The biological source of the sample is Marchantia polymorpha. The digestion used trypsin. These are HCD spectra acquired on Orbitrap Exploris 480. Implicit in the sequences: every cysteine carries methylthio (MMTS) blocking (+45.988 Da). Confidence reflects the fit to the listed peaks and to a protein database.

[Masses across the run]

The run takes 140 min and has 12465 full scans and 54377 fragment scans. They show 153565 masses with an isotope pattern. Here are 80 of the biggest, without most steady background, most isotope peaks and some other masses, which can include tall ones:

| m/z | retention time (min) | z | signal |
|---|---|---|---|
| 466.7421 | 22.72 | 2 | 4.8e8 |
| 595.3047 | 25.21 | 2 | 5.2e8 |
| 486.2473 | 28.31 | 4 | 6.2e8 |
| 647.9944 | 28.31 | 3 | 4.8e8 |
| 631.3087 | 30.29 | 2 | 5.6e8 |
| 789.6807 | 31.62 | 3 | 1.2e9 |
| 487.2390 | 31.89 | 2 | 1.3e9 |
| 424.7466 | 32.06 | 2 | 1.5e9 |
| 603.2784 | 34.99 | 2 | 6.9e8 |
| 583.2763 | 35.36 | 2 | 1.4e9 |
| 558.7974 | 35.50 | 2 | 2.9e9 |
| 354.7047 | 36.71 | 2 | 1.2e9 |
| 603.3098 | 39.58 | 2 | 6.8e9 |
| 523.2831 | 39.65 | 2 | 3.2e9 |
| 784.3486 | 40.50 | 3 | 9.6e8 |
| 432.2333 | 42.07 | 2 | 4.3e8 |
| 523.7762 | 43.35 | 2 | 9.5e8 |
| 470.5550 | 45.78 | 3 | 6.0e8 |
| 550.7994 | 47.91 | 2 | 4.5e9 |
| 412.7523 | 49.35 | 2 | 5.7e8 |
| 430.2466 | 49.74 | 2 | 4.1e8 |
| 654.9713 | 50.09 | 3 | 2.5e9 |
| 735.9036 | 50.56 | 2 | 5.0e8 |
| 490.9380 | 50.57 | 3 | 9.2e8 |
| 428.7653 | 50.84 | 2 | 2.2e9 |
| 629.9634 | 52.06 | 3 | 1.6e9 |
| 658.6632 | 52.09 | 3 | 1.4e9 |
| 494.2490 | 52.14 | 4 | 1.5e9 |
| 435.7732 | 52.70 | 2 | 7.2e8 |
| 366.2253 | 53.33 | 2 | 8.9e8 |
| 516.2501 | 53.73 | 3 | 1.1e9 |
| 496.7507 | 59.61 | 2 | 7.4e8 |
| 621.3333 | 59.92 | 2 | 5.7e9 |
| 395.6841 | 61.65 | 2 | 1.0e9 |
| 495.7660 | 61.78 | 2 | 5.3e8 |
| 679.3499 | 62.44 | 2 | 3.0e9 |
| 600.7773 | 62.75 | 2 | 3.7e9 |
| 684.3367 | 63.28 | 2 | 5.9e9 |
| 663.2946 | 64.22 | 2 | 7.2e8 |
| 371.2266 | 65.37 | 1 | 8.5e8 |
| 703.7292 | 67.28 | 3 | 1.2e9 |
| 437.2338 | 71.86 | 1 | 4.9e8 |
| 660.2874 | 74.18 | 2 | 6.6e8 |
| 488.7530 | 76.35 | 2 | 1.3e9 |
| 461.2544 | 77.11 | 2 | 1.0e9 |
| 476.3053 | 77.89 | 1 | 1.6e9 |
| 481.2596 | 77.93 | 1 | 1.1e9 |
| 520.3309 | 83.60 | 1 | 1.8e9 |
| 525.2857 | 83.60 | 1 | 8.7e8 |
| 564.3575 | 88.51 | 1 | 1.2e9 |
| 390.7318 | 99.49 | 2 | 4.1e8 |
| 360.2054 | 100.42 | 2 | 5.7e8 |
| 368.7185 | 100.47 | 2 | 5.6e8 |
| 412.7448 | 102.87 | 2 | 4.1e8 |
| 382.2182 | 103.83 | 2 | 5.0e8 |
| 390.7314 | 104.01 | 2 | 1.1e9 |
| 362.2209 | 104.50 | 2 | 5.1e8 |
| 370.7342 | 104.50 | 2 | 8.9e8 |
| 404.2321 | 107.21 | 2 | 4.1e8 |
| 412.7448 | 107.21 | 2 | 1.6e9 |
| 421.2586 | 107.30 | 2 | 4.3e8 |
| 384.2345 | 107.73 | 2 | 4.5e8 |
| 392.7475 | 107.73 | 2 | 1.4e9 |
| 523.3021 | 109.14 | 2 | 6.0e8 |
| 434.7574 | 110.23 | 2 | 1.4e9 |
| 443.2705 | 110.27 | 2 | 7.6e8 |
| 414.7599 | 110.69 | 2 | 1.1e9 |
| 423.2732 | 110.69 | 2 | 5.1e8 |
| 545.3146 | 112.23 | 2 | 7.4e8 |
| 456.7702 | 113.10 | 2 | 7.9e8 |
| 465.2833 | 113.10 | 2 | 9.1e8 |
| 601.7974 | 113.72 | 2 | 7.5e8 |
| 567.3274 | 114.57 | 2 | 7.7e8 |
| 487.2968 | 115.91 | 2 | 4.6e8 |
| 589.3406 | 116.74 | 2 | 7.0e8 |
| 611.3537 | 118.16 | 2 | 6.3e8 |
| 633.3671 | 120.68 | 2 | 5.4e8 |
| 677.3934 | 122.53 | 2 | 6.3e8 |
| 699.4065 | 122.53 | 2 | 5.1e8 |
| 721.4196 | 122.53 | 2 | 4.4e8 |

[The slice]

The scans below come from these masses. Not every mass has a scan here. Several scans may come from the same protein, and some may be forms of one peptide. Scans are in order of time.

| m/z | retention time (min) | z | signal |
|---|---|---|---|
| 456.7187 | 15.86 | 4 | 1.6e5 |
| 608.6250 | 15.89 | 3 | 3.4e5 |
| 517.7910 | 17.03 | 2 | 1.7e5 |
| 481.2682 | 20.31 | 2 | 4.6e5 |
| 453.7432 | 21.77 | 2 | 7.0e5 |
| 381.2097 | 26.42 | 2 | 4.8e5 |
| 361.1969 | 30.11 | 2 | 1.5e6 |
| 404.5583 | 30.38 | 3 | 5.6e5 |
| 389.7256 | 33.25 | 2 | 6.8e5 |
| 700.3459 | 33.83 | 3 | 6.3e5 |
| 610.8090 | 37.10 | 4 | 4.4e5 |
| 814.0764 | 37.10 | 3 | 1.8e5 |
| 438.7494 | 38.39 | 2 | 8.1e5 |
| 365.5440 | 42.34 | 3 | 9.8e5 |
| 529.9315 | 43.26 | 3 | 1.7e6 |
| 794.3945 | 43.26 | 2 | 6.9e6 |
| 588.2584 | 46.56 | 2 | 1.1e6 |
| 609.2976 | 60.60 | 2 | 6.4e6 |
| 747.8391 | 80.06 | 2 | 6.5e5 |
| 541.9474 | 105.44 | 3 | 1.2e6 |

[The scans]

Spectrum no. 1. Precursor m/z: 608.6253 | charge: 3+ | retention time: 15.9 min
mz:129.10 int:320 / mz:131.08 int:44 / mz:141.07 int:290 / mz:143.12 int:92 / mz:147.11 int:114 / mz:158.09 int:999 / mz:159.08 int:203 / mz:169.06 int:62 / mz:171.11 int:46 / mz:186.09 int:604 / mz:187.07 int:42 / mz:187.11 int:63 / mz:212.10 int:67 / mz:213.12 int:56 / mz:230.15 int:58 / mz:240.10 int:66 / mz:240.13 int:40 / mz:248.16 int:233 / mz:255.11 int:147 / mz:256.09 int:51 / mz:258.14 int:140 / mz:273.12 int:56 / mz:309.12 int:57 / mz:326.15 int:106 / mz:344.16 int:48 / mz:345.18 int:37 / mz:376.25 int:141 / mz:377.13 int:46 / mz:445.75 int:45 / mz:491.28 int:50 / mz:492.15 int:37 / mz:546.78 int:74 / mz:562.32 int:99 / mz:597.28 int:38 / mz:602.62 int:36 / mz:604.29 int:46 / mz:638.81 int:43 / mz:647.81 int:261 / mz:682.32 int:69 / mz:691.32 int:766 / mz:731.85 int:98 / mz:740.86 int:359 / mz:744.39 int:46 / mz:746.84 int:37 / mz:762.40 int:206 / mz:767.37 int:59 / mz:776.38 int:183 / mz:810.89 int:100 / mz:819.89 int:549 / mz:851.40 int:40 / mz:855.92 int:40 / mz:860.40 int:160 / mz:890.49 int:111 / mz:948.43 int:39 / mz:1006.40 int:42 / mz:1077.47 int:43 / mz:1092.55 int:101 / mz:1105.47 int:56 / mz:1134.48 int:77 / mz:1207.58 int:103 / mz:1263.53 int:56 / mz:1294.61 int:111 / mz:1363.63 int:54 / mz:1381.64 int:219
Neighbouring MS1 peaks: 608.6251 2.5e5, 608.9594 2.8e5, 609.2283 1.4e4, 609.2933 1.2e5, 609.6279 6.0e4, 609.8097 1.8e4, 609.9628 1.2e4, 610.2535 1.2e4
Assignments:
| m/z | ion |
|---|---|
| 147.11 | y1 +K |
| 248.16 | y2 +T |
| 376.25 | y3 +K |
| 491.28 | y4 +D |
| 562.32 | y5 +A |
| 762.40 | y7 +AE |
| 890.49 | y8 +K |
| 445.75 | y8^2 |
| 1092.55 | y10 +SD |
| 546.78 | y10^2 |
| 1207.58 | y11 +D |
| 604.29 | y11^2 |
| 1294.61 | y12 +S |
| 647.81 | y12^2 |
| 1381.64 | y13 +S |
| 691.32 | y13^2 |
| 740.86 | y14^2 +V |
| 776.38 | y15^2 +A |
| 819.89 | y16^2 +S |
| 186.09 | b2 +NA |
| 273.12 | b3 +S |
| 344.16 | b4 +A |
| 129.10 | y1-H2O |
| 230.15 | y2-H2O |
| 744.39 | y7-H2O |
| 638.81 | y12-H2O^2 |
| 1363.63 | y13-H2O |
| 682.32 | y13-H2O^2 |
| 731.85 | y14-H2O^2 |
| 767.37 | y15-H2O^2 |
| 810.89 | y16-H2O^2 |
| 169.06 | b2-NH3 |
| 255.11 | b3-H2O |
| 256.09 | b3-NH3 |
| 326.15 | b4-H2O |
| 158.09 | a2 |
| 602.62 | precursor-H2O^3 |
| 131.08 | internal-AS-CO |
| 141.07 | internal-AS-H2O |
| 143.12 | internal-AV-CO |
| 159.08 | internal-AS |
| 171.11 | internal-AV |
| 187.07 | internal-AD |
| 187.11 | internal-VS |
| 240.13 | internal-SAV-H2O |
| 258.14 | internal-SAV |
| 345.18 | internal-DKT |
| 377.13 | internal-SSDS |
Leading candidate: NASAVSSDSDKAEADKTK (confidence 99%)
Source protein: Clu domain-containing protein (Mp_6g08800, A0AAF6BQ08)

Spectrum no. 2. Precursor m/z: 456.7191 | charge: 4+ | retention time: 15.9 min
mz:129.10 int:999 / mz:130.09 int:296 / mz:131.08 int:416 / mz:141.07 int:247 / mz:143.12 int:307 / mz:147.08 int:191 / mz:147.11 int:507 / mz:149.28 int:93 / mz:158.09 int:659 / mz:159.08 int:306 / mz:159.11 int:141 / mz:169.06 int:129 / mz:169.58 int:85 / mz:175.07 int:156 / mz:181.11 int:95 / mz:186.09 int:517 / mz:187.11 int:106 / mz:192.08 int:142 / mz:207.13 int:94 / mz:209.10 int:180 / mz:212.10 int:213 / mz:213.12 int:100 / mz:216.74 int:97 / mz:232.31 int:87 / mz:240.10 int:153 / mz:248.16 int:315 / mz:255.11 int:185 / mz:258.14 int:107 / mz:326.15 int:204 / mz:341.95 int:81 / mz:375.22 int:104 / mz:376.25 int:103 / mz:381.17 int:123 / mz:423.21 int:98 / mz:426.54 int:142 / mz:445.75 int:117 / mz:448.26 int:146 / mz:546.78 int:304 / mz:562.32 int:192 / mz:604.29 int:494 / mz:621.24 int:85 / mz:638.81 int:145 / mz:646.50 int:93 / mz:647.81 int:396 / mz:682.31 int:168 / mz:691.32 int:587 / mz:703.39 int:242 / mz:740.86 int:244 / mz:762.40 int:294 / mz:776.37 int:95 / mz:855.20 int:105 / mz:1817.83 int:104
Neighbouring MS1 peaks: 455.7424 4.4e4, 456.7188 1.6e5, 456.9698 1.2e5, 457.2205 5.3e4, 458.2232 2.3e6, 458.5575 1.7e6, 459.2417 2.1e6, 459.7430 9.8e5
Same neutral mass as scan 1, in a different charge state and at about the same time. Shared peaks include that scan's y7, y8^2, y10^2, y11^2, y12^2, y13^2, y14^2 and y15^2.
Assignments:
| m/z | ion |
|---|---|
| 147.11 | y1 +K |
| 248.16 | y2 +T |
| 376.25 | y3 +K |
| 562.32 | y5 +AD |
| 762.40 | y7 +AE |
| 445.75 | y8^2 +K |
| 546.78 | y10^2 +SD |
| 604.29 | y11^2 +D |
| 647.81 | y12^2 +S |
| 691.32 | y13^2 +S |
| 740.86 | y14^2 +V |
| 776.37 | y15^2 +A |
| 186.09 | b2 +NA |
| 129.10 | y1-H2O |
| 130.09 | y1-NH3 |
| 638.81 | y12-H2O^2 |
| 682.31 | y13-H2O^2 |
| 169.06 | b2-NH3 |
| 255.11 | b3-H2O |
| 326.15 | b4-H2O |
| 158.09 | a2 |
| 131.08 | internal-AS-CO |
| 141.07 | internal-AS-H2O |
| 147.08 | internal-SS-CO |
| 159.08 | internal-AS |
| 159.11 | internal-VS-CO |
| 175.07 | internal-SS |
| 187.11 | internal-VS |
| 258.14 | internal-SAV |
Leading candidate: NASAVSSDSDKAEADKTK (confidence 99%)
Source protein: Clu domain-containing protein (Mp_6g08800, A0AAF6BQ08)

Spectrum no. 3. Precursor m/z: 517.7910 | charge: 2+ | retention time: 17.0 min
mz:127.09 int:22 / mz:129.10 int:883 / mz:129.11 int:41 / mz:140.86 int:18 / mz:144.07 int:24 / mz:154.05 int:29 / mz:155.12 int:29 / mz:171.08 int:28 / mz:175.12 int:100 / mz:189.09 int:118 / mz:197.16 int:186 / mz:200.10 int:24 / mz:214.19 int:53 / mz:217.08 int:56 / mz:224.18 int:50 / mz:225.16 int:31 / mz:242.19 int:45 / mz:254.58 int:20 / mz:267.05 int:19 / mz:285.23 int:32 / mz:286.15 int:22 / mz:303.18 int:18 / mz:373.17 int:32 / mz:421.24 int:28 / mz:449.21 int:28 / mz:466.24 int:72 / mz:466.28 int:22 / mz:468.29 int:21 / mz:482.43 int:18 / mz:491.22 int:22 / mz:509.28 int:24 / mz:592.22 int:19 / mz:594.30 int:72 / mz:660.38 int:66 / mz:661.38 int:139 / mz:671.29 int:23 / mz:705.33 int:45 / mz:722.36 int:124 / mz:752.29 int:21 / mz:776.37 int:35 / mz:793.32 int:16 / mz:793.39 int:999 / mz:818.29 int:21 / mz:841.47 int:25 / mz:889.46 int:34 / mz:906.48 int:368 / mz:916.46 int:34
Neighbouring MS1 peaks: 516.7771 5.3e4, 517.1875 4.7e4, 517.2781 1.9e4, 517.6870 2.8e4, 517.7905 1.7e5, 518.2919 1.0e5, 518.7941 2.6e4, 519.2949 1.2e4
Assignments:
| m/z | ion |
|---|---|
| 175.12 | y1 +R |
| 303.18 | y2 +Q |
| 466.24 | y3 +Y |
| 594.30 | y4 +Q |
| 722.36 | y5 +Q |
| 793.39 | y6 +A |
| 906.48 | y7 +I |
| 242.19 | b2 +KI |
| 286.15 | y2-NH3 |
| 449.21 | y3-NH3 |
| 705.33 | y5-NH3 |
| 776.37 | y6-NH3 |
| 889.46 | y7-NH3 |
| 224.18 | b2-H2O |
| 225.16 | b2-NH3 |
| 214.19 | a2 |
| 285.23 | a3 |
| 509.28 | precursor-NH3^2 |
| 200.10 | internal-AQ |
| 491.22 | internal-AQQY |
Leading candidate: KIAQQYQR (confidence 99%)
Source protein: Nascent polypeptide-associated complex subunit beta (Mp_1g07270, A0AAF6AMH8)

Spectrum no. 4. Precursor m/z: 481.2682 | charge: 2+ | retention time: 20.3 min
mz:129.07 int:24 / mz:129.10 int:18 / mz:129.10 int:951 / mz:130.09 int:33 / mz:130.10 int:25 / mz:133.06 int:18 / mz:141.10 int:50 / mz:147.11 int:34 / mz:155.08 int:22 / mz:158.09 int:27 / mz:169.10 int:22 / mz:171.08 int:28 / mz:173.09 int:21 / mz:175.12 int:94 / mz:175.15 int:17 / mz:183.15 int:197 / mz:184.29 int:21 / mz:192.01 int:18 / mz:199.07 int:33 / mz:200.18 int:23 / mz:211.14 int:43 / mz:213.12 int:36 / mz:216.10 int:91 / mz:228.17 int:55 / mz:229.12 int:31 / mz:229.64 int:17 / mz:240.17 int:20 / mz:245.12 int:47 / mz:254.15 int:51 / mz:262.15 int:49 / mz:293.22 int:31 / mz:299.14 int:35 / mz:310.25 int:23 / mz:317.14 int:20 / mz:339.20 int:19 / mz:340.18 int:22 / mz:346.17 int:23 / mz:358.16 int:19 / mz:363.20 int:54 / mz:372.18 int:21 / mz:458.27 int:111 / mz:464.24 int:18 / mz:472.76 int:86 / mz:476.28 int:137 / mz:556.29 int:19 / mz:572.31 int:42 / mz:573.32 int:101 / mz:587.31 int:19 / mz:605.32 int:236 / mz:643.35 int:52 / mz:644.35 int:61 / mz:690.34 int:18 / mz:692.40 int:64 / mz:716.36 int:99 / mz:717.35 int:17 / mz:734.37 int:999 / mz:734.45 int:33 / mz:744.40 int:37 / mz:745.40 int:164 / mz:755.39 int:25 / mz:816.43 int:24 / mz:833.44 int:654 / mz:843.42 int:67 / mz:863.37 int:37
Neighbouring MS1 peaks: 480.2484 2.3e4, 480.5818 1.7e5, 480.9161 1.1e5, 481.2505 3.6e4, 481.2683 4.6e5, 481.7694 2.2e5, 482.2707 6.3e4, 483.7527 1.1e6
Assignments:
| m/z | ion |
|---|---|
| 175.12 | y1 +R |
| 262.15 | y2 +S |
| 363.20 | y3 +T |
| 476.28 | y4 +L |
| 605.32 | y5 +E |
| 734.37 | y6 +E |
| 833.44 | y7 +V |
| 228.17 | b2 +KV |
| 158.09 | y1-NH3 |
| 245.12 | y2-NH3 |
| 346.17 | y3-NH3 |
| 458.27 | y4-H2O |
| 229.64 | y4-H2O^2 |
| 587.31 | y5-H2O |
| 716.36 | y6-H2O |
| 717.35 | y6-NH3 |
| 211.14 | b2-NH3 |
| 339.20 | b3-H2O |
| 340.18 | b3-NH3 |
| 200.18 | a2 |
| 472.76 | precursor-NH3^2 |
| 229.12 | internal-VE |
| 358.16 | internal-VEE |
| 372.18 | internal-EEL |
Leading candidate: KVEELTSR (confidence 99%)
Source protein: Uncharacterized protein (Mp_5g05790, A0AAF6BFC3)
Likely interfering peptide: TNTANPVSR (2+), giving b2 216.10, b3 317.14, y5 572.31, y6 643.35, y7 744.40

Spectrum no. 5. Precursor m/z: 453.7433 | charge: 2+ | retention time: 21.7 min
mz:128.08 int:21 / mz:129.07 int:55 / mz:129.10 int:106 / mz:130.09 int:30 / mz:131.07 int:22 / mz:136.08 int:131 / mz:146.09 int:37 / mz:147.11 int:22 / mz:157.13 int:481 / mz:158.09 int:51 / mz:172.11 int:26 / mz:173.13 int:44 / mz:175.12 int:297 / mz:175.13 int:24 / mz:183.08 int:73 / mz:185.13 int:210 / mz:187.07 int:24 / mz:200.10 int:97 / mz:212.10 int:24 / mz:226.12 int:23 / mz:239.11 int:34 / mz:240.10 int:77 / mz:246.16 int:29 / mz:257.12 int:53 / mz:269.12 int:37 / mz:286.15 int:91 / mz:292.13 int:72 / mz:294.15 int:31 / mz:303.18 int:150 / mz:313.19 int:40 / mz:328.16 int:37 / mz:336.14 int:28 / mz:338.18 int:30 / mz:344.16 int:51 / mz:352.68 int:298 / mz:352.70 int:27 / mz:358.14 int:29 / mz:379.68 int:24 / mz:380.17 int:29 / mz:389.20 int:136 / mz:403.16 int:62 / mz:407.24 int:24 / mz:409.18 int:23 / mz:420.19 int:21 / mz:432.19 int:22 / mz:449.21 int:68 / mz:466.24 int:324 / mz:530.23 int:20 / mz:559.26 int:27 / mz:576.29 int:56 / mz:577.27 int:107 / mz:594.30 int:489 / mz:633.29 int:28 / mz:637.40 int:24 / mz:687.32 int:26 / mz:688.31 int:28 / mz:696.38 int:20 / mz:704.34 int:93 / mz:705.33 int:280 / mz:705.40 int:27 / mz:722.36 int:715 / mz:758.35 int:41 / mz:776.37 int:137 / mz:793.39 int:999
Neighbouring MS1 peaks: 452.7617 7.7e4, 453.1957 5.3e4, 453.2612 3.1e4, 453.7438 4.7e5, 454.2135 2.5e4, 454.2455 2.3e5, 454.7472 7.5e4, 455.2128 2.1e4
Compared with scan 3, the neutral mass is about 128.10 Da lighter. Shared peaks include that scan's y1, y2, y3, y4, y5 and y6.
Assignments:
| m/z | ion |
|---|---|
| 175.12 | y1 +R |
| 303.18 | y2 +Q |
| 466.24 | y3 +Y |
| 594.30 | y4 +Q |
| 722.36 | y5 +Q |
| 793.39 | y6 +A |
| 185.13 | b2 +IA |
| 313.19 | b3 +Q |
| 158.09 | y1-NH3 |
| 286.15 | y2-NH3 |
| 449.21 | y3-NH3 |
| 576.29 | y4-H2O |
| 577.27 | y4-NH3 |
| 705.33 | y5-NH3 |
| 776.37 | y6-NH3 |
| 157.13 | a2 |
| 172.11 | internal-AQ-CO |
| 200.10 | internal-AQ |
| 257.12 | internal-QQ |
| 292.13 | internal-QY |
| 328.16 | internal-AQQ |
| 420.19 | internal-QQY |
| 136.08 | imm. Y |
Leading candidate: IAQQYQR (confidence 99%)
Source protein: Nascent polypeptide-associated complex subunit beta (Mp_1g07270, A0AAF6AMH8)

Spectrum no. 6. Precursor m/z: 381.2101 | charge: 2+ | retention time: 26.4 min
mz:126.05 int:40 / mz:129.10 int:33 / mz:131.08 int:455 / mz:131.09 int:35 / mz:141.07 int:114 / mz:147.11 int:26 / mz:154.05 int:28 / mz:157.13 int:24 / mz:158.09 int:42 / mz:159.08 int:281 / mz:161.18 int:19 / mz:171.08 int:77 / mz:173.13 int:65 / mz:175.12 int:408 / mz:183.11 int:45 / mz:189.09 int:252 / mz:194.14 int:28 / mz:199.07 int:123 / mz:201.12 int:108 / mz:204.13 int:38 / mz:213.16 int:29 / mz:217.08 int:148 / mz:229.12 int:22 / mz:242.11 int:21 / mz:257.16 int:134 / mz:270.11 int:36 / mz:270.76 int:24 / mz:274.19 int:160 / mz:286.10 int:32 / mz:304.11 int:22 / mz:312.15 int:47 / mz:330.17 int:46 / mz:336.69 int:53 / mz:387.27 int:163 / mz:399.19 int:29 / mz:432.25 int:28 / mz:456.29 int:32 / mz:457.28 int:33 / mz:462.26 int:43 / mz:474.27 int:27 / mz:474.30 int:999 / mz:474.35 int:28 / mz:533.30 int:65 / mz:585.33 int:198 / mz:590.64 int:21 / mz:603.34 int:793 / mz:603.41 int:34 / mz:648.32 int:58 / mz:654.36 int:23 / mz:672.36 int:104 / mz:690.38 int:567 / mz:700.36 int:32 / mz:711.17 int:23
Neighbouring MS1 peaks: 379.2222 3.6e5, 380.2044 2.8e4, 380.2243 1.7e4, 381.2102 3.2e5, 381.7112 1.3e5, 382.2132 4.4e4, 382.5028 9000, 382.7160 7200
Assignments:
| m/z | ion |
|---|---|
| 175.12 | y1 +R |
| 274.19 | y2 +V |
| 387.27 | y3 +L |
| 474.30 | y4 +S |
| 603.34 | y5 +E |
| 690.38 | y6 +S |
| 159.08 | b2 +AS |
| 158.09 | y1-NH3 |
| 257.16 | y2-NH3 |
| 456.29 | y4-H2O |
| 457.28 | y4-NH3 |
| 585.33 | y5-H2O |
| 672.36 | y6-H2O |
| 336.69 | y6-H2O^2 |
| 141.07 | b2-H2O |
| 270.11 | b3-H2O |
| 131.08 | a2 |
| 173.13 | internal-SL-CO |
| 183.11 | internal-SL-H2O |
| 189.09 | internal-SE-CO |
| 199.07 | internal-SE-H2O |
| 201.12 | internal-SL |
| 213.16 | internal-LV |
| 217.08 | internal-SE |
| 286.10 | internal-SES-H2O |
| 304.11 | internal-SES |
| 312.15 | internal-ESL-H2O |
| 330.17 | internal-ESL |
Leading candidate: ASESLVR (confidence 99%)
Source protein: Uncharacterized protein (Mp_5g05790, A0AAF6BFC3)

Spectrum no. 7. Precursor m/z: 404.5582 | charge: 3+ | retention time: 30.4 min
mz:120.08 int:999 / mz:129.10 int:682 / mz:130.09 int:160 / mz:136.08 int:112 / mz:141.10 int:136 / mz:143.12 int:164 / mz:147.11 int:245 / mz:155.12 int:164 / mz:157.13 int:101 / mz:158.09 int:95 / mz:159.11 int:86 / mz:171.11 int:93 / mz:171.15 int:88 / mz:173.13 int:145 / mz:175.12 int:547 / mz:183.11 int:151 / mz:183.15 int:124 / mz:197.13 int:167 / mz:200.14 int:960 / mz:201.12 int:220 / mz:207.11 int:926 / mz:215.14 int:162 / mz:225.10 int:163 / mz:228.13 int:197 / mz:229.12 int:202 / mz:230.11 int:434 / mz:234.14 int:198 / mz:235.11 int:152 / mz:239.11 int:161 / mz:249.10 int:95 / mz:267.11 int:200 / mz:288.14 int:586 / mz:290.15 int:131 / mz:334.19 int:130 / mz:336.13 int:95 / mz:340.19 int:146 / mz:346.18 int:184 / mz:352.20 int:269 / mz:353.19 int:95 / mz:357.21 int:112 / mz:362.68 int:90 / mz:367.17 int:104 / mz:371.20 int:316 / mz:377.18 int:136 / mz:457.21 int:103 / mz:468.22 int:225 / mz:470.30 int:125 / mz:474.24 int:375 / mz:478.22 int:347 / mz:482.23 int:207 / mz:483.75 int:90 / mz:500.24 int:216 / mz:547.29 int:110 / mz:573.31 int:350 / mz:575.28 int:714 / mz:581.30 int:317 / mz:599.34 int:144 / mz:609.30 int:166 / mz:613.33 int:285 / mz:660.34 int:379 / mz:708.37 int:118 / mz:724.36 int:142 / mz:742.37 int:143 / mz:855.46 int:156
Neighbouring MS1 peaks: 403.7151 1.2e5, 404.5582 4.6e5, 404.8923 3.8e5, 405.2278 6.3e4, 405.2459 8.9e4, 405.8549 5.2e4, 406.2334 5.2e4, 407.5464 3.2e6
Assignments:
| m/z | ion |
|---|---|
| 147.11 | y1 +K |
| 234.14 | y2 +S |
| 371.20 | y3 +H |
| 500.24 | y4 +E |
| 613.33 | y5 +L |
| 742.37 | y6 +E |
| 855.46 | y7 +L |
| 357.21 | b3 +KVE |
| 470.30 | b4 +L |
| 599.34 | b5 +E |
| 129.10 | y1-H2O |
| 130.09 | y1-NH3 |
| 353.19 | y3-H2O |
| 482.23 | y4-H2O |
| 724.36 | y6-H2O |
| 362.68 | y6-H2O^2 |
| 483.75 | y8-H2O^2 |
| 340.19 | b3-NH3 |
Leading candidate: KVELELEHSK (confidence 99%)
Source protein: Uncharacterized protein (Mp_5g05790, A0AAF6BFC3)

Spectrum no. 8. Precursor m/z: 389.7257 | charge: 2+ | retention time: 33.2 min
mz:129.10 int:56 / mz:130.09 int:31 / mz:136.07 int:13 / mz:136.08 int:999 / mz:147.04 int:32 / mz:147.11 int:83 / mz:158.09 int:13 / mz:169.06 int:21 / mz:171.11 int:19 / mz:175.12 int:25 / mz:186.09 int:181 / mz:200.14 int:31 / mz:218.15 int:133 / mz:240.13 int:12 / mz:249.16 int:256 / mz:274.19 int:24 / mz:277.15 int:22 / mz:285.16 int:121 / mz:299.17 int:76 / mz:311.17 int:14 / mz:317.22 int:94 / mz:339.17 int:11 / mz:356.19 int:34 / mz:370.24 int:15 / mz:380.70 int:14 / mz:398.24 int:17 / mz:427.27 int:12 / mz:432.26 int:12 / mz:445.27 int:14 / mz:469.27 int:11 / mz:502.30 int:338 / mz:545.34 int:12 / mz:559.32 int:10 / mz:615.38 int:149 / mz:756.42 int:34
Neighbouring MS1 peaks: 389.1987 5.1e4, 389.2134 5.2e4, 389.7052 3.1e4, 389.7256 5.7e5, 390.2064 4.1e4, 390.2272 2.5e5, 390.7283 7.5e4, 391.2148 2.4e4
Assignments:
| m/z | ion |
|---|---|
| 147.11 | y1 +K |
| 218.15 | y2 +A |
| 317.22 | y3 +V |
| 445.27 | y4 +Q |
| 502.30 | y5 +G |
| 615.38 | y6 +L |
| 277.15 | b2 +YL |
| 129.10 | y1-H2O |
| 130.09 | y1-NH3 |
| 200.14 | y2-H2O |
| 427.27 | y4-H2O |
| 249.16 | a2 |
| 158.09 | internal-GQ-CO |
| 171.11 | internal-LG |
| 186.09 | internal-GQ |
| 285.16 | internal-GQV |
| 299.17 | internal-LGQ |
| 356.19 | internal-GQVA |
| 398.24 | internal-LGQV |
| 136.08 | imm. Y |
Leading candidate: YLGQVAK (confidence 99%)
Source protein: Clu domain-containing protein (Mp_6g08800, A0AAF6BQ08)

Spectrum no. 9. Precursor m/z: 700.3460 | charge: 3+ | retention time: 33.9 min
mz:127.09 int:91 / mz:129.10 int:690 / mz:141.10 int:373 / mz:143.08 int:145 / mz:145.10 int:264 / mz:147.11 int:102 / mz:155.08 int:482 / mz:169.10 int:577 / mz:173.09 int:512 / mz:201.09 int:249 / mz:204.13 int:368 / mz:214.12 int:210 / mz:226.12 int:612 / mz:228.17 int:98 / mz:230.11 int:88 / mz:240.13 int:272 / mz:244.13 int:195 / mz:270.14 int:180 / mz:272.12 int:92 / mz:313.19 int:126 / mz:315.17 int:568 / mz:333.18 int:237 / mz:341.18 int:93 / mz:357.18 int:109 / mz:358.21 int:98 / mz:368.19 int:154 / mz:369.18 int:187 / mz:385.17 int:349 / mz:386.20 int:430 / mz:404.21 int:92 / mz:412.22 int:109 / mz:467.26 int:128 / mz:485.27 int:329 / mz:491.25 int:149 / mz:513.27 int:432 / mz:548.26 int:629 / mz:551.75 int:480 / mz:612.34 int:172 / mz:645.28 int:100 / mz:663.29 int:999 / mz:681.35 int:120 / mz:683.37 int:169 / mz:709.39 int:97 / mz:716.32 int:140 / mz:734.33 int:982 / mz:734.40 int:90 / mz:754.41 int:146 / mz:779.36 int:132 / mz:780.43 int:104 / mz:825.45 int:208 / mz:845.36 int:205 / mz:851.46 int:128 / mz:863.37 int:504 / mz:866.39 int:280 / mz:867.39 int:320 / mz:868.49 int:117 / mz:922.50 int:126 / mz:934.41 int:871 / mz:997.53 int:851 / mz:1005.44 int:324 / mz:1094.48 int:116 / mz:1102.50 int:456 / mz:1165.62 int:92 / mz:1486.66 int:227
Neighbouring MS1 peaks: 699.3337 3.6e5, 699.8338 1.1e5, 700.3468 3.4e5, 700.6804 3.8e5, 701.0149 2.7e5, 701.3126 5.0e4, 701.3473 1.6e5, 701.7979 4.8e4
Assignments:
| m/z | ion |
|---|---|
| 147.11 | y1 +K |
| 204.13 | y2 +G |
| 333.18 | y3 +E |
| 404.21 | y4 +A |
| 491.25 | y5 +S |
| 548.26 | y6 +G |
| 663.29 | y7 +N(+0.98) |
| 734.33 | y8 +A |
| 863.37 | y9 +E |
| 934.41 | y10 +A |
| 1005.44 | y11 +A |
| 1102.50 | y12 +P |
| 551.75 | y12^2 |
| 1486.66 | y16 |
| 173.09 | b2 +AT |
| 244.13 | b3 +A |
| 315.17 | b4 +A |
| 386.20 | b5 +A |
| 485.27 | b6 +V |
| 868.49 | b10 |
| 997.53 | b11 +E |
| 1165.62 | b13 +PA |
| 129.10 | y1-H2O |
| 645.28 | y7-H2O |
| 716.32 | y8-H2O |
| 845.36 | y9-H2O |
| 155.08 | b2-H2O |
| 226.12 | b3-H2O |
| 368.19 | b5-H2O |
| 467.26 | b6-H2O |
| 780.43 | b9-NH3 |
| 851.46 | b10-NH3 |
| 145.10 | a2 |
| 358.21 | a5 |
| 141.10 | internal-PA-CO |
| 143.08 | internal-AA |
| 169.10 | internal-PA |
| 201.09 | internal-AE |
| 214.12 | internal-AAA |
| 228.17 | internal-VK |
| 240.13 | internal-PAA |
| 272.12 | internal-AAE |
| 313.19 | internal-KPS |
| 369.18 | internal-AEPA |
| 385.17 | internal-PSAE |
Leading candidate: ATAAAVKPSAEPAAEAN(+0.98)GSAEGK (confidence 99%)
Source protein: Clu domain-containing protein (Mp_6g08800, A0AAF6BQ08)

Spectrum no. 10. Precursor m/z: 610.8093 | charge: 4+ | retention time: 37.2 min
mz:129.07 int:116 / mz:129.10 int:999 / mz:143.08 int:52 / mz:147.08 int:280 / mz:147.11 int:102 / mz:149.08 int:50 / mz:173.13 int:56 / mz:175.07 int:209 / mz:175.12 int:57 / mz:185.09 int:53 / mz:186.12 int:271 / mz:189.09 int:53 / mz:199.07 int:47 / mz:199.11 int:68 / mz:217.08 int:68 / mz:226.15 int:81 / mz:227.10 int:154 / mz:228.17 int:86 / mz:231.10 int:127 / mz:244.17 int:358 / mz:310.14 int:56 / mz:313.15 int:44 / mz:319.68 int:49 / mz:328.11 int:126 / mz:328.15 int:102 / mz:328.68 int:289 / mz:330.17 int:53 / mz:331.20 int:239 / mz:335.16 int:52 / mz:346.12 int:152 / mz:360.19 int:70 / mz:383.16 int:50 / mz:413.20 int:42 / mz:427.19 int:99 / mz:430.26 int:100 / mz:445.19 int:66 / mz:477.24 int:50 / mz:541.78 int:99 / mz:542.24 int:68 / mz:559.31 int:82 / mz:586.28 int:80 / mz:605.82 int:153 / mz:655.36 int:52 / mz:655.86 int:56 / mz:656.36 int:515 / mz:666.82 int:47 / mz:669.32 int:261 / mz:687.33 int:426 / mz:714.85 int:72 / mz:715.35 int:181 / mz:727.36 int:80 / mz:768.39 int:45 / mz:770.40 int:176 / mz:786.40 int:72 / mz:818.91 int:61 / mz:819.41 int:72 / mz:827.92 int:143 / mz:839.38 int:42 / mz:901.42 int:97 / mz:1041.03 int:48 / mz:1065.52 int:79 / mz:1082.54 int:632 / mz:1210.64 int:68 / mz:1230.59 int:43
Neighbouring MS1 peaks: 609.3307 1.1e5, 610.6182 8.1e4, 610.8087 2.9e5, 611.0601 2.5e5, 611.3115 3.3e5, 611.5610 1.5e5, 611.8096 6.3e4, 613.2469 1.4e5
Assignments:
| m/z | ion |
|---|---|
| 147.11 | y1 +K |
| 244.17 | y2 +P |
| 331.20 | y3 +S |
| 430.26 | y4 +V |
| 559.31 | y5 +E |
| 656.36 | y6 +P |
| 328.68 | y6^2 |
| 770.40 | y7 +N |
| 1082.54 | y10 +PSQ |
| 541.78 | y10^2 |
| 1210.64 | y11 +K |
| 605.82 | y11^2 |
| 655.36 | y12^2 +V |
| 827.92 | y15^2 +DTE |
| 1041.03 | y19^2 |
| 175.07 | b2 +SS |
| 360.19 | b4 +GK |
| 586.28 | b6 +PE |
| 687.33 | b7 +T |
| 786.40 | b8 +V |
| 901.42 | b9 +D |
| 1230.59 | b12 +TEV |
| 129.10 | y1-H2O |
| 226.15 | y2-H2O |
| 319.68 | y6-H2O^2 |
| 1065.52 | y10-NH3 |
| 818.91 | y15-H2O^2 |
| 819.41 | y15-NH3^2 |
| 669.32 | b7-H2O |
| 335.16 | b7-H2O^2 |
| 768.39 | b8-H2O |
| 147.08 | a2 |
| 185.09 | internal-PS |
| 186.12 | internal-GK |
| 189.09 | internal-DT-CO |
| 199.07 | internal-DT-H2O |
| 199.11 | internal-PE-CO |
| 217.08 | internal-DT |
| 227.10 | internal-PE |
| 228.17 | internal-VK |
| 231.10 | internal-ET |
| 310.14 | internal-PET-H2O |
| 313.15 | internal-PSQ |
| 328.11 | internal-DTE-H2O |
| 328.15 | internal-PET |
| 346.12 | internal-DTE |
| 413.20 | internal-PEVS |
| 445.19 | internal-ETVD |
| 542.24 | internal-PETVD |
| 655.86 | y12^2 isotope |
Leading candidate: SSGKPETVDTEVKPSQNPEVSPK (confidence 99%)
Source protein: Clu domain-containing protein (Mp_6g08800, A0AAF6BQ08)

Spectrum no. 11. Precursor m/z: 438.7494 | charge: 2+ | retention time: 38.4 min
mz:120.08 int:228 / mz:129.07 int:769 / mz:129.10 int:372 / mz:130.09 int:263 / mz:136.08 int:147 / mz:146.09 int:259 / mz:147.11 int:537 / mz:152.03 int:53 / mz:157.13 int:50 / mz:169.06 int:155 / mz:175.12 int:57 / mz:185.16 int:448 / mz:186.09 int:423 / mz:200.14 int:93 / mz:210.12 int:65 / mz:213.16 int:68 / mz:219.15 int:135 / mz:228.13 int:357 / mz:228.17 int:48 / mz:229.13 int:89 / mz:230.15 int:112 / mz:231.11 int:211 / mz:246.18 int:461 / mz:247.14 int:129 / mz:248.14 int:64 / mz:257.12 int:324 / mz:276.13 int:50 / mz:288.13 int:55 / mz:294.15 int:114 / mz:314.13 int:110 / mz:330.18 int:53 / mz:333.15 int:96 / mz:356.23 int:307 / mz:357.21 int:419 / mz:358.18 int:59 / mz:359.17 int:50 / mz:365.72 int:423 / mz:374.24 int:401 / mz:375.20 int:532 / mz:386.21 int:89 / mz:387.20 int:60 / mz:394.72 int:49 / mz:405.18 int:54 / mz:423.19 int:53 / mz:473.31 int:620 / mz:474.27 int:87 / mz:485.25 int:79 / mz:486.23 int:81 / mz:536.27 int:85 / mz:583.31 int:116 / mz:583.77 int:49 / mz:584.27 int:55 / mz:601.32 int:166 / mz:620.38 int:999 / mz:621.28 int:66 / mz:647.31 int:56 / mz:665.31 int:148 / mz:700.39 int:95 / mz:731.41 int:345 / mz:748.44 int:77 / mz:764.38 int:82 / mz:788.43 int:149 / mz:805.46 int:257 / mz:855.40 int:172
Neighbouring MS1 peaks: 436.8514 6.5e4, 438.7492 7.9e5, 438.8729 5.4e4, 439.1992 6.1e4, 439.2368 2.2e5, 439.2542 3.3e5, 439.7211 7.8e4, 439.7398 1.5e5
Assignments:
| m/z | ion |
|---|---|
| 147.11 | y1 +K |
| 246.18 | y2 +V |
| 374.24 | y3 +Q |
| 473.31 | y4 +V |
| 620.38 | y5 +F |
| 748.44 | y6 +Q |
| 805.46 | y7 +G |
| 129.07 | b2 +AG |
| 257.12 | b3 +Q |
| 129.10 | y1-H2O |
| 130.09 | y1-NH3 |
| 228.17 | y2-H2O |
| 356.23 | y3-H2O |
| 357.21 | y3-NH3 |
| 731.41 | y6-NH3 |
| 788.43 | y7-NH3 |
| 394.72 | y7-NH3^2 |
| 485.25 | b5-H2O |
| 486.23 | b5-NH3 |
| 229.13 | a3 |
| 186.09 | internal-GQ |
| 200.14 | internal-VQ-CO |
| 219.15 | internal-FV-CO |
| 228.13 | internal-VQ |
| 247.14 | internal-FV |
| 248.14 | internal-QF-CO |
| 276.13 | internal-QF |
| 333.15 | internal-GQF |
| 375.20 | internal-QFV |
| 474.27 | internal-FVQV |
| 120.08 | imm. F |
Leading candidate: AGQFVQVK (confidence 99%)
Source protein: FAD-binding FR-type domain-containing protein (AXG93_3271s1280, A0A176VQE3)

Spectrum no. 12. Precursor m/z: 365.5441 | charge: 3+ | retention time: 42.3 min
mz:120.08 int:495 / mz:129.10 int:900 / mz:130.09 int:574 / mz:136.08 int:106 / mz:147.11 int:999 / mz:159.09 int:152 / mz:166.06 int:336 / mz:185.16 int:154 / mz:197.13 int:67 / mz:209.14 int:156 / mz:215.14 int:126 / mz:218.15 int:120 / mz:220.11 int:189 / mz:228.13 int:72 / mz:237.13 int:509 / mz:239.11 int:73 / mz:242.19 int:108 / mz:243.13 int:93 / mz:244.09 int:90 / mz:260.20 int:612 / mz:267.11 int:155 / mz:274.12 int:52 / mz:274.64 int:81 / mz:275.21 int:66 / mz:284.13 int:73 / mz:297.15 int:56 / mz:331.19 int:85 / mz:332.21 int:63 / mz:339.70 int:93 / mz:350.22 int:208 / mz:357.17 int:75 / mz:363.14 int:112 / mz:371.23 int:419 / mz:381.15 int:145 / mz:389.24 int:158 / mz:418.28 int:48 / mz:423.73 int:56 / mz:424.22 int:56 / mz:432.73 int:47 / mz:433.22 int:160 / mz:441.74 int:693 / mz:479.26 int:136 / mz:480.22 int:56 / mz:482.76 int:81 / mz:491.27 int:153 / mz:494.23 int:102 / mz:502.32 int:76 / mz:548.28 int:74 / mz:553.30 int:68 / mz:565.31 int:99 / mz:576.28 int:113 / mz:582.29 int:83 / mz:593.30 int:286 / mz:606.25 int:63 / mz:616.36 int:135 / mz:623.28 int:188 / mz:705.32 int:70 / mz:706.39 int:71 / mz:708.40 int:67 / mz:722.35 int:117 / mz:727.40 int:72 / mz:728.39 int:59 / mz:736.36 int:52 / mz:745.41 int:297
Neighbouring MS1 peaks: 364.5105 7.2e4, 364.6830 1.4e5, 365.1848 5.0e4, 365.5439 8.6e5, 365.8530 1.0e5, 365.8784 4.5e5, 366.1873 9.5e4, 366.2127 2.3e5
Assignments:
| m/z | ion |
|---|---|
| 147.11 | y1 +K |
| 260.20 | y2 +L |
| 389.24 | y3 +E |
| 502.32 | y4 +L |
| 616.36 | y5 +N |
| 745.41 | y6 +E |
| 441.74 | y7^2 +H |
| 491.27 | y8^2 +V |
| 350.22 | b3 +LVH |
| 479.26 | b4 +E |
| 593.30 | b5 +N |
| 297.15 | b5^2 |
| 706.39 | b6 +L |
| 129.10 | y1-H2O |
| 130.09 | y1-NH3 |
| 242.19 | y2-H2O |
| 371.23 | y3-H2O |
| 727.40 | y6-H2O |
| 728.39 | y6-NH3 |
| 432.73 | y7-H2O^2 |
| 433.22 | y7-NH3^2 |
| 482.76 | y8-NH3^2 |
| 332.21 | b3-H2O |
| 576.28 | b5-NH3 |
| 185.16 | a2 |
| 565.31 | a5 |
| 209.14 | internal-VH-CO |
| 215.14 | internal-LE-CO |
| 228.13 | internal-NL |
| 237.13 | internal-VH |
| 239.11 | internal-HE-CO |
| 243.13 | internal-LE |
| 244.09 | internal-EN |
| 267.11 | internal-HE |
| 357.17 | internal-ENL |
| 363.14 | internal-HEN-H2O |
| 381.15 | internal-HEN |
| 480.22 | internal-VHEN |
| 494.23 | internal-HENL |
Leading candidate: LVHENLELK (confidence 99%)
Source protein: Uncharacterized protein (Mp_5g05790, A0AAF6BFC3)

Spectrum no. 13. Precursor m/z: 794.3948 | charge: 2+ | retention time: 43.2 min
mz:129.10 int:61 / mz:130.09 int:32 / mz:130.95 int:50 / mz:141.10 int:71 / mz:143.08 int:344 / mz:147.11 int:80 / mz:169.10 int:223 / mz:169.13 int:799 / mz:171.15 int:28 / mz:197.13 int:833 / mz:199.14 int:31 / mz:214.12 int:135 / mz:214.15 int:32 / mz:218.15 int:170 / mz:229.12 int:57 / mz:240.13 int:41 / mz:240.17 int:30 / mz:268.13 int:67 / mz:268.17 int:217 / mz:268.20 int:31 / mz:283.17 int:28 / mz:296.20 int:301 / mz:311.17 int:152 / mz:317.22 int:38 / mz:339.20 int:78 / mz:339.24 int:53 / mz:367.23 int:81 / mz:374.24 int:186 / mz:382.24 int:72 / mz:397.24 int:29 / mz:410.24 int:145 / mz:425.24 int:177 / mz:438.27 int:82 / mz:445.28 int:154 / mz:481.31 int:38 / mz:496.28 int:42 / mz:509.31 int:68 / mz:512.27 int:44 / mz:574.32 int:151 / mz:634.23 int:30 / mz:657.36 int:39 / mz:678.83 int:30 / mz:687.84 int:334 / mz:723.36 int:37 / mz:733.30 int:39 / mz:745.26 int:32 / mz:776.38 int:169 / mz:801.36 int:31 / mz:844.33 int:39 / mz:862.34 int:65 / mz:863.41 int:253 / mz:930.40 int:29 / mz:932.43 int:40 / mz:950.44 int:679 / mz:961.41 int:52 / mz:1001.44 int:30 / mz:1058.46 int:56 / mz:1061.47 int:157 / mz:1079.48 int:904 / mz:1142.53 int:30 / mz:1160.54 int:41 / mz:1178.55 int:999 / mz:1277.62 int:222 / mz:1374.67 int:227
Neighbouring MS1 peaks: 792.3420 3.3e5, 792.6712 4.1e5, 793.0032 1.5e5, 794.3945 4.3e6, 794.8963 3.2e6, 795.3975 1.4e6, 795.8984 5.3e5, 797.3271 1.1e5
Assignments:
| m/z | ion |
|---|---|
| 147.11 | y1 +K |
| 218.15 | y2 +A |
| 317.22 | y3 +V |
| 374.24 | y4 +G |
| 445.28 | y5 +A |
| 574.32 | y6 +E |
| 776.38 | y8 +SD |
| 863.41 | y9 +S |
| 950.44 | y10 +S |
| 1079.48 | y11 +E |
| 1178.55 | y12 +V |
| 1277.62 | y13 +V |
| 1374.67 | y14 +P |
| 687.84 | y14^2 |
| 723.36 | y15^2 +A |
| 143.08 | b2 +AA |
| 214.12 | b3 +A |
| 311.17 | b4 +P |
| 410.24 | b5 +V |
| 509.31 | b6 +V |
| 129.10 | y1-H2O |
| 130.09 | y1-NH3 |
| 932.43 | y10-H2O |
| 1061.47 | y11-H2O |
| 1160.54 | y12-H2O |
| 678.83 | y14-H2O^2 |
| 283.17 | a4 |
| 382.24 | a5 |
| 481.31 | a6 |
| 141.10 | internal-AP-CO |
| 169.10 | internal-AP |
| 169.13 | internal-PV-CO |
| 171.15 | internal-VV-CO |
| 197.13 | internal-PV |
| 199.14 | internal-VV |
| 229.12 | internal-VE |
| 240.13 | internal-AAP |
| 268.17 | internal-APV |
| 296.20 | internal-PVV |
| 339.20 | internal-AAPV |
| 367.23 | internal-APVV |
| 425.24 | internal-PVVE |
| 512.27 | internal-PVVES |
Leading candidate: AAAPVVESSSDEAGVAK (confidence 99%)
Source protein: Clu domain-containing protein (Mp_6g08800, A0AAF6BQ08)

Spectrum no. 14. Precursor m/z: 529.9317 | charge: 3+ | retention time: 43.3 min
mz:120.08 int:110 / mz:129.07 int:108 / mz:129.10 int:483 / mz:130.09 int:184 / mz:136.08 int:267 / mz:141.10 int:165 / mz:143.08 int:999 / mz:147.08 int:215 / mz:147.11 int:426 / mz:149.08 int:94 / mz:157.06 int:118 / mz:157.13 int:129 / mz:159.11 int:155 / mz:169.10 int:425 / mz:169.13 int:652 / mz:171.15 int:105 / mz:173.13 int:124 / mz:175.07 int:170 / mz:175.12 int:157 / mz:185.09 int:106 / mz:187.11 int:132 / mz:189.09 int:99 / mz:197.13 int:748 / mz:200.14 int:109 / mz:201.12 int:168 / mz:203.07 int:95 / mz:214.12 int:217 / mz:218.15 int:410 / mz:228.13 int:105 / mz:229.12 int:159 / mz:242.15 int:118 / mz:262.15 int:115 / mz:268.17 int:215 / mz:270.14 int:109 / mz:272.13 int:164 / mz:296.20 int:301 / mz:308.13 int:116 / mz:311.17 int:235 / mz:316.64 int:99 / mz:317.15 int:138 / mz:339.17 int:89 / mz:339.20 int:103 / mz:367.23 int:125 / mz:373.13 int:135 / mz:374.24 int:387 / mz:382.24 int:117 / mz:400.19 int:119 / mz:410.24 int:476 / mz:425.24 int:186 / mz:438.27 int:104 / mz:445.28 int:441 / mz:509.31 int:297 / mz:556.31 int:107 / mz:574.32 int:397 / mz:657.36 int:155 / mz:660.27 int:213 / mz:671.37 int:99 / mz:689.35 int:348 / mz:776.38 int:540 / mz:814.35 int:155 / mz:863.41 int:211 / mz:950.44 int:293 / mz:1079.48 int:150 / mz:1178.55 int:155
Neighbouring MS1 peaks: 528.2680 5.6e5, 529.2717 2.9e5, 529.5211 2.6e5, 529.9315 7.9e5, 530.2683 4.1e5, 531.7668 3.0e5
The same neutral mass as scan 13, at another charge and at about the same time. The peaks in common include scan 13's y4, y5, y6, y8, y9, y10, y11 and y12.
Assignments:
| m/z | ion |
|---|---|
| 147.11 | y1 +K |
| 218.15 | y2 +A |
| 159.11 | y3^2 +V |
| 374.24 | y4 +G |
| 445.28 | y5 +A |
| 574.32 | y6 +E |
| 689.35 | y7 +D |
| 776.38 | y8 +S |
| 863.41 | y9 +S |
| 950.44 | y10 +S |
| 1079.48 | y11 +E |
| 1178.55 | y12 +V |
| 143.08 | b2 +AA |
| 214.12 | b3 +A |
| 311.17 | b4 +P |
| 410.24 | b5 +V |
| 509.31 | b6 +V |
| 129.10 | y1-H2O |
| 130.09 | y1-NH3 |
| 200.14 | y2-H2O |
| 201.12 | y2-NH3 |
| 556.31 | y6-H2O |
| 382.24 | a5 |
| 129.07 | internal-AG |
| 141.10 | internal-AP-CO |
| 147.08 | internal-SS-CO |
| 157.06 | internal-SS-H2O |
| 169.10 | internal-AP |
| 169.13 | internal-PV-CO |
| 175.07 | internal-SS |
| 197.13 | internal-PV |
| 203.07 | internal-SD |
| 228.13 | internal-AGV |
| 229.12 | internal-VE |
| 268.17 | internal-APV |
| 296.20 | internal-PVV |
| 339.20 | internal-AAPV |
| 367.23 | internal-APVV |
| 373.13 | internal-DEAG |
| 425.24 | internal-PVVE |
Leading candidate: AAAPVVESSSDEAGVAK (confidence 99%)
Source protein: Clu domain-containing protein (Mp_6g08800, A0AAF6BQ08)

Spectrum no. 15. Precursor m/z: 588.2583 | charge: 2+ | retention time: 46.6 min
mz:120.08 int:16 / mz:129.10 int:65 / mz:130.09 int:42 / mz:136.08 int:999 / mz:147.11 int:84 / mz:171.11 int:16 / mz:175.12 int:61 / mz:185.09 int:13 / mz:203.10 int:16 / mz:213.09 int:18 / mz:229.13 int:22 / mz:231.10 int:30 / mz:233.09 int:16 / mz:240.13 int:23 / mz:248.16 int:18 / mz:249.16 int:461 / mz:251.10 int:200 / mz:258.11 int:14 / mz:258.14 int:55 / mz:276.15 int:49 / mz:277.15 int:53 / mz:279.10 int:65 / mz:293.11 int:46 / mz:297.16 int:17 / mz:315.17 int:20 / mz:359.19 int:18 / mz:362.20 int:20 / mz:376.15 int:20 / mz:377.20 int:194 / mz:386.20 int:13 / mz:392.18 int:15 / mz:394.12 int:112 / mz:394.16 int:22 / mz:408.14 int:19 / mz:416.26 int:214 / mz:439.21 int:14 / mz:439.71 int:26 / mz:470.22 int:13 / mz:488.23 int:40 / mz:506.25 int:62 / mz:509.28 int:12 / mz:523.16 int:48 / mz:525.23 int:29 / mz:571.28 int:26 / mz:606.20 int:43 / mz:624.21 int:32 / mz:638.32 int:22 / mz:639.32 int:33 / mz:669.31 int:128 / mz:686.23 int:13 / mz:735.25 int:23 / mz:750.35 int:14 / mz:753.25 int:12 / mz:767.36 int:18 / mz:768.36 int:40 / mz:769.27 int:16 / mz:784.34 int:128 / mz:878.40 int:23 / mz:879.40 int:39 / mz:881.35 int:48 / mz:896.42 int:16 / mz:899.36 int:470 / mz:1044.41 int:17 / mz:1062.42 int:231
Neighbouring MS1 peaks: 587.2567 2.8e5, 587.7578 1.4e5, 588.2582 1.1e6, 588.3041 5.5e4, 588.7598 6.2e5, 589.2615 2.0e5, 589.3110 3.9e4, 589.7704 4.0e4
Assignments:
| m/z | ion |
|---|---|
| 147.11 | y1 +K |
| 276.15 | y2 +E |
| 377.20 | y3 +T |
| 506.25 | y4 +E |
| 669.31 | y5 +Y |
| 784.34 | y6 +D |
| 899.36 | y7 +D |
| 1062.42 | y8 +Y |
| 277.15 | b2 +LY |
| 392.18 | b3 +D |
| 129.10 | y1-H2O |
| 130.09 | y1-NH3 |
| 258.14 | y2-H2O |
| 359.19 | y3-H2O |
| 488.23 | y4-H2O |
| 881.35 | y7-H2O |
| 1044.41 | y8-H2O |
| 249.16 | a2 |
| 203.10 | internal-ET-CO |
| 213.09 | internal-ET-H2O |
| 231.10 | internal-ET |
| 251.10 | internal-YD-CO |
| 279.10 | internal-YD |
| 293.11 | internal-YE |
| 376.15 | internal-YET-H2O |
| 394.12 | internal-YDD |
| 394.16 | internal-YET |
| 408.14 | internal-DYE |
| 523.16 | internal-DDYE |
| 136.08 | imm. Y |
Leading candidate: LYDDYETEK (confidence 99%)
Source protein: DNA topoisomerase 6 subunit B (TOP6B, A0A176WA82)

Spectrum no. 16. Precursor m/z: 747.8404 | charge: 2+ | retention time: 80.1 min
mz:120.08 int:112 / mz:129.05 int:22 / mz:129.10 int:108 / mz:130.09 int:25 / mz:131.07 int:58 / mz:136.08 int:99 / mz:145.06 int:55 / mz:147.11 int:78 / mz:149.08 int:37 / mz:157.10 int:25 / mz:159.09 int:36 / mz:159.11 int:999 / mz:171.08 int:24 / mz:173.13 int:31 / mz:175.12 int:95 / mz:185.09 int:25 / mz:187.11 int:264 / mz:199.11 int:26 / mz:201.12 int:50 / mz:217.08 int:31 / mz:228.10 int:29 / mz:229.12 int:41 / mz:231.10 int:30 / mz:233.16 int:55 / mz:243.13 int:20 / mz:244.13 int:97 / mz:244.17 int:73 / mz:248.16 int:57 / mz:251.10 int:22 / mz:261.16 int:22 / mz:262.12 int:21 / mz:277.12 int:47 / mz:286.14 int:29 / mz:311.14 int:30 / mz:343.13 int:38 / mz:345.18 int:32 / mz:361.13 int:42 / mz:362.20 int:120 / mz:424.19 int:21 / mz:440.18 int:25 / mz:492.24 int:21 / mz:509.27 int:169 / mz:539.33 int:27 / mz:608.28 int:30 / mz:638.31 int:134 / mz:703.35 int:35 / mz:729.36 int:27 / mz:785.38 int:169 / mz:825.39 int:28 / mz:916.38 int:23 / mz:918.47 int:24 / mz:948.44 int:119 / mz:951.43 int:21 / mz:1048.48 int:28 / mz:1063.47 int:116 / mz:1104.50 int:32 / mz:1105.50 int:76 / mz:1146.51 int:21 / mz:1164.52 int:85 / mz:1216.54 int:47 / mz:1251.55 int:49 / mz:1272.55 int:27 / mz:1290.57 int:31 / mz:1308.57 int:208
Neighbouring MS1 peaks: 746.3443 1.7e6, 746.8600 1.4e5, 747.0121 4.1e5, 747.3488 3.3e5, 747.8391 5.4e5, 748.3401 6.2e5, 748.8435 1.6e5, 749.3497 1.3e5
Assignments:
| m/z | ion |
|---|---|
| 147.11 | y1 +K |
| 248.16 | y2 +T |
| 362.20 | y3 +N |
| 509.27 | y4 +F |
| 638.31 | y5 +E |
| 785.38 | y6 +F |
| 948.44 | y7 +Y |
| 1063.47 | y8 +D |
| 1164.52 | y9 +T |
| 1251.55 | y10 +S |
| 1308.57 | y11 +G |
| 187.11 | b2 +SV |
| 244.13 | b3 +G |
| 129.10 | y1-H2O |
| 130.09 | y1-NH3 |
| 345.18 | y3-NH3 |
| 492.24 | y4-NH3 |
| 1146.51 | y9-H2O |
| 1290.57 | y11-H2O |
| 159.11 | a2 |
| 145.06 | internal-GS |
| 157.10 | internal-VG |
| 217.08 | internal-TD |
| 262.12 | internal-FN |
| 277.12 | internal-FE |
| 311.14 | internal-YF |
| 361.13 | internal-GSTD |
| 424.19 | internal-FEF |
| 440.18 | internal-YFE |
| 120.08 | imm. F |
| 136.08 | imm. Y |
Leading candidate: SVGSTDYFEFNTK (confidence 99%)
Source protein: Cullin-1 (MARPO_0012s0104, A0A2R6XJA2)

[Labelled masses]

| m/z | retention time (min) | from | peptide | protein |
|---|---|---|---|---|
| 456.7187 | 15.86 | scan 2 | NASAVSSDSDKAEADKTK | Clu domain-containing protein (A0AAF6BQ08) |
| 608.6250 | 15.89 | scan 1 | NASAVSSDSDKAEADKTK | Clu domain-containing protein (A0AAF6BQ08) |
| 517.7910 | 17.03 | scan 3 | KIAQQYQR | Nascent polypeptide-associated complex subunit beta (A0AAF6AMH8) |
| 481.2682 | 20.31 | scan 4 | KVEELTSR | Uncharacterized protein (A0AAF6BFC3) |
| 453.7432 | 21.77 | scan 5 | IAQQYQR | Nascent polypeptide-associated complex subunit beta (A0AAF6AMH8) |
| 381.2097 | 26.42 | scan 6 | ASESLVR | Uncharacterized protein (A0AAF6BFC3) |
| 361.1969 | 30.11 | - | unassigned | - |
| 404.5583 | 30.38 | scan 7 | KVELELEHSK | Uncharacterized protein (A0AAF6BFC3) |
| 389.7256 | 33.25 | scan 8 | YLGQVAK | Clu domain-containing protein (A0AAF6BQ08) |
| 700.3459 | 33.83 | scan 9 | ATAAAVKPSAEPAAEAN(+0.98)GSAEGK | Clu domain-containing protein (A0AAF6BQ08) |
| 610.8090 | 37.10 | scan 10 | SSGKPETVDTEVKPSQNPEVSPK | Clu domain-containing protein (A0AAF6BQ08) |
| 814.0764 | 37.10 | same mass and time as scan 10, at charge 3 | SSGKPETVDTEVKPSQNPEVSPK | Clu domain-containing protein (A0AAF6BQ08) |
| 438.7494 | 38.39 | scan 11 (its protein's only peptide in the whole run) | AGQFVQVK | FAD-binding FR-type domain-containing protein (A0A176VQE3) (rests on one peptide) |
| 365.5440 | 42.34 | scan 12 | LVHENLELK | Uncharacterized protein (A0AAF6BFC3) |
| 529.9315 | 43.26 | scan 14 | AAAPVVESSSDEAGVAK | Clu domain-containing protein (A0AAF6BQ08) |
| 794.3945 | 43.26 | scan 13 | AAAPVVESSSDEAGVAK | Clu domain-containing protein (A0AAF6BQ08) |
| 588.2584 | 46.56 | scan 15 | LYDDYETEK | TOP6B |
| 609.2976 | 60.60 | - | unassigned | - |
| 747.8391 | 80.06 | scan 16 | SVGSTDYFEFNTK | Cullin-1 (A0A2R6XJA2) |
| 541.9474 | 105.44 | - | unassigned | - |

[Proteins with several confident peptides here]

- Scans 1, 2, 8, 9, 10, 13 and 14: 5 peptides of Clu domain-containing protein (Mp_6g08800, A0AAF6BQ08). These scans cover residues 33-55, 58-74, 839-845, 942-959 and 1447-1469 of its 1500 residues.
- Scans 3 and 5: 2 peptides of Nascent polypeptide-associated complex subunit beta (Mp_1g07270, A0AAF6AMH8). These scans cover residues 114-121 of its 153 residues.
- Scans 4, 6, 7 and 12: 4 peptides of Uncharacterized protein (Mp_5g05790, A0AAF6BFC3). These scans cover residues 163-171, 668-677, 716-723 and 762-768 of its 1068 residues.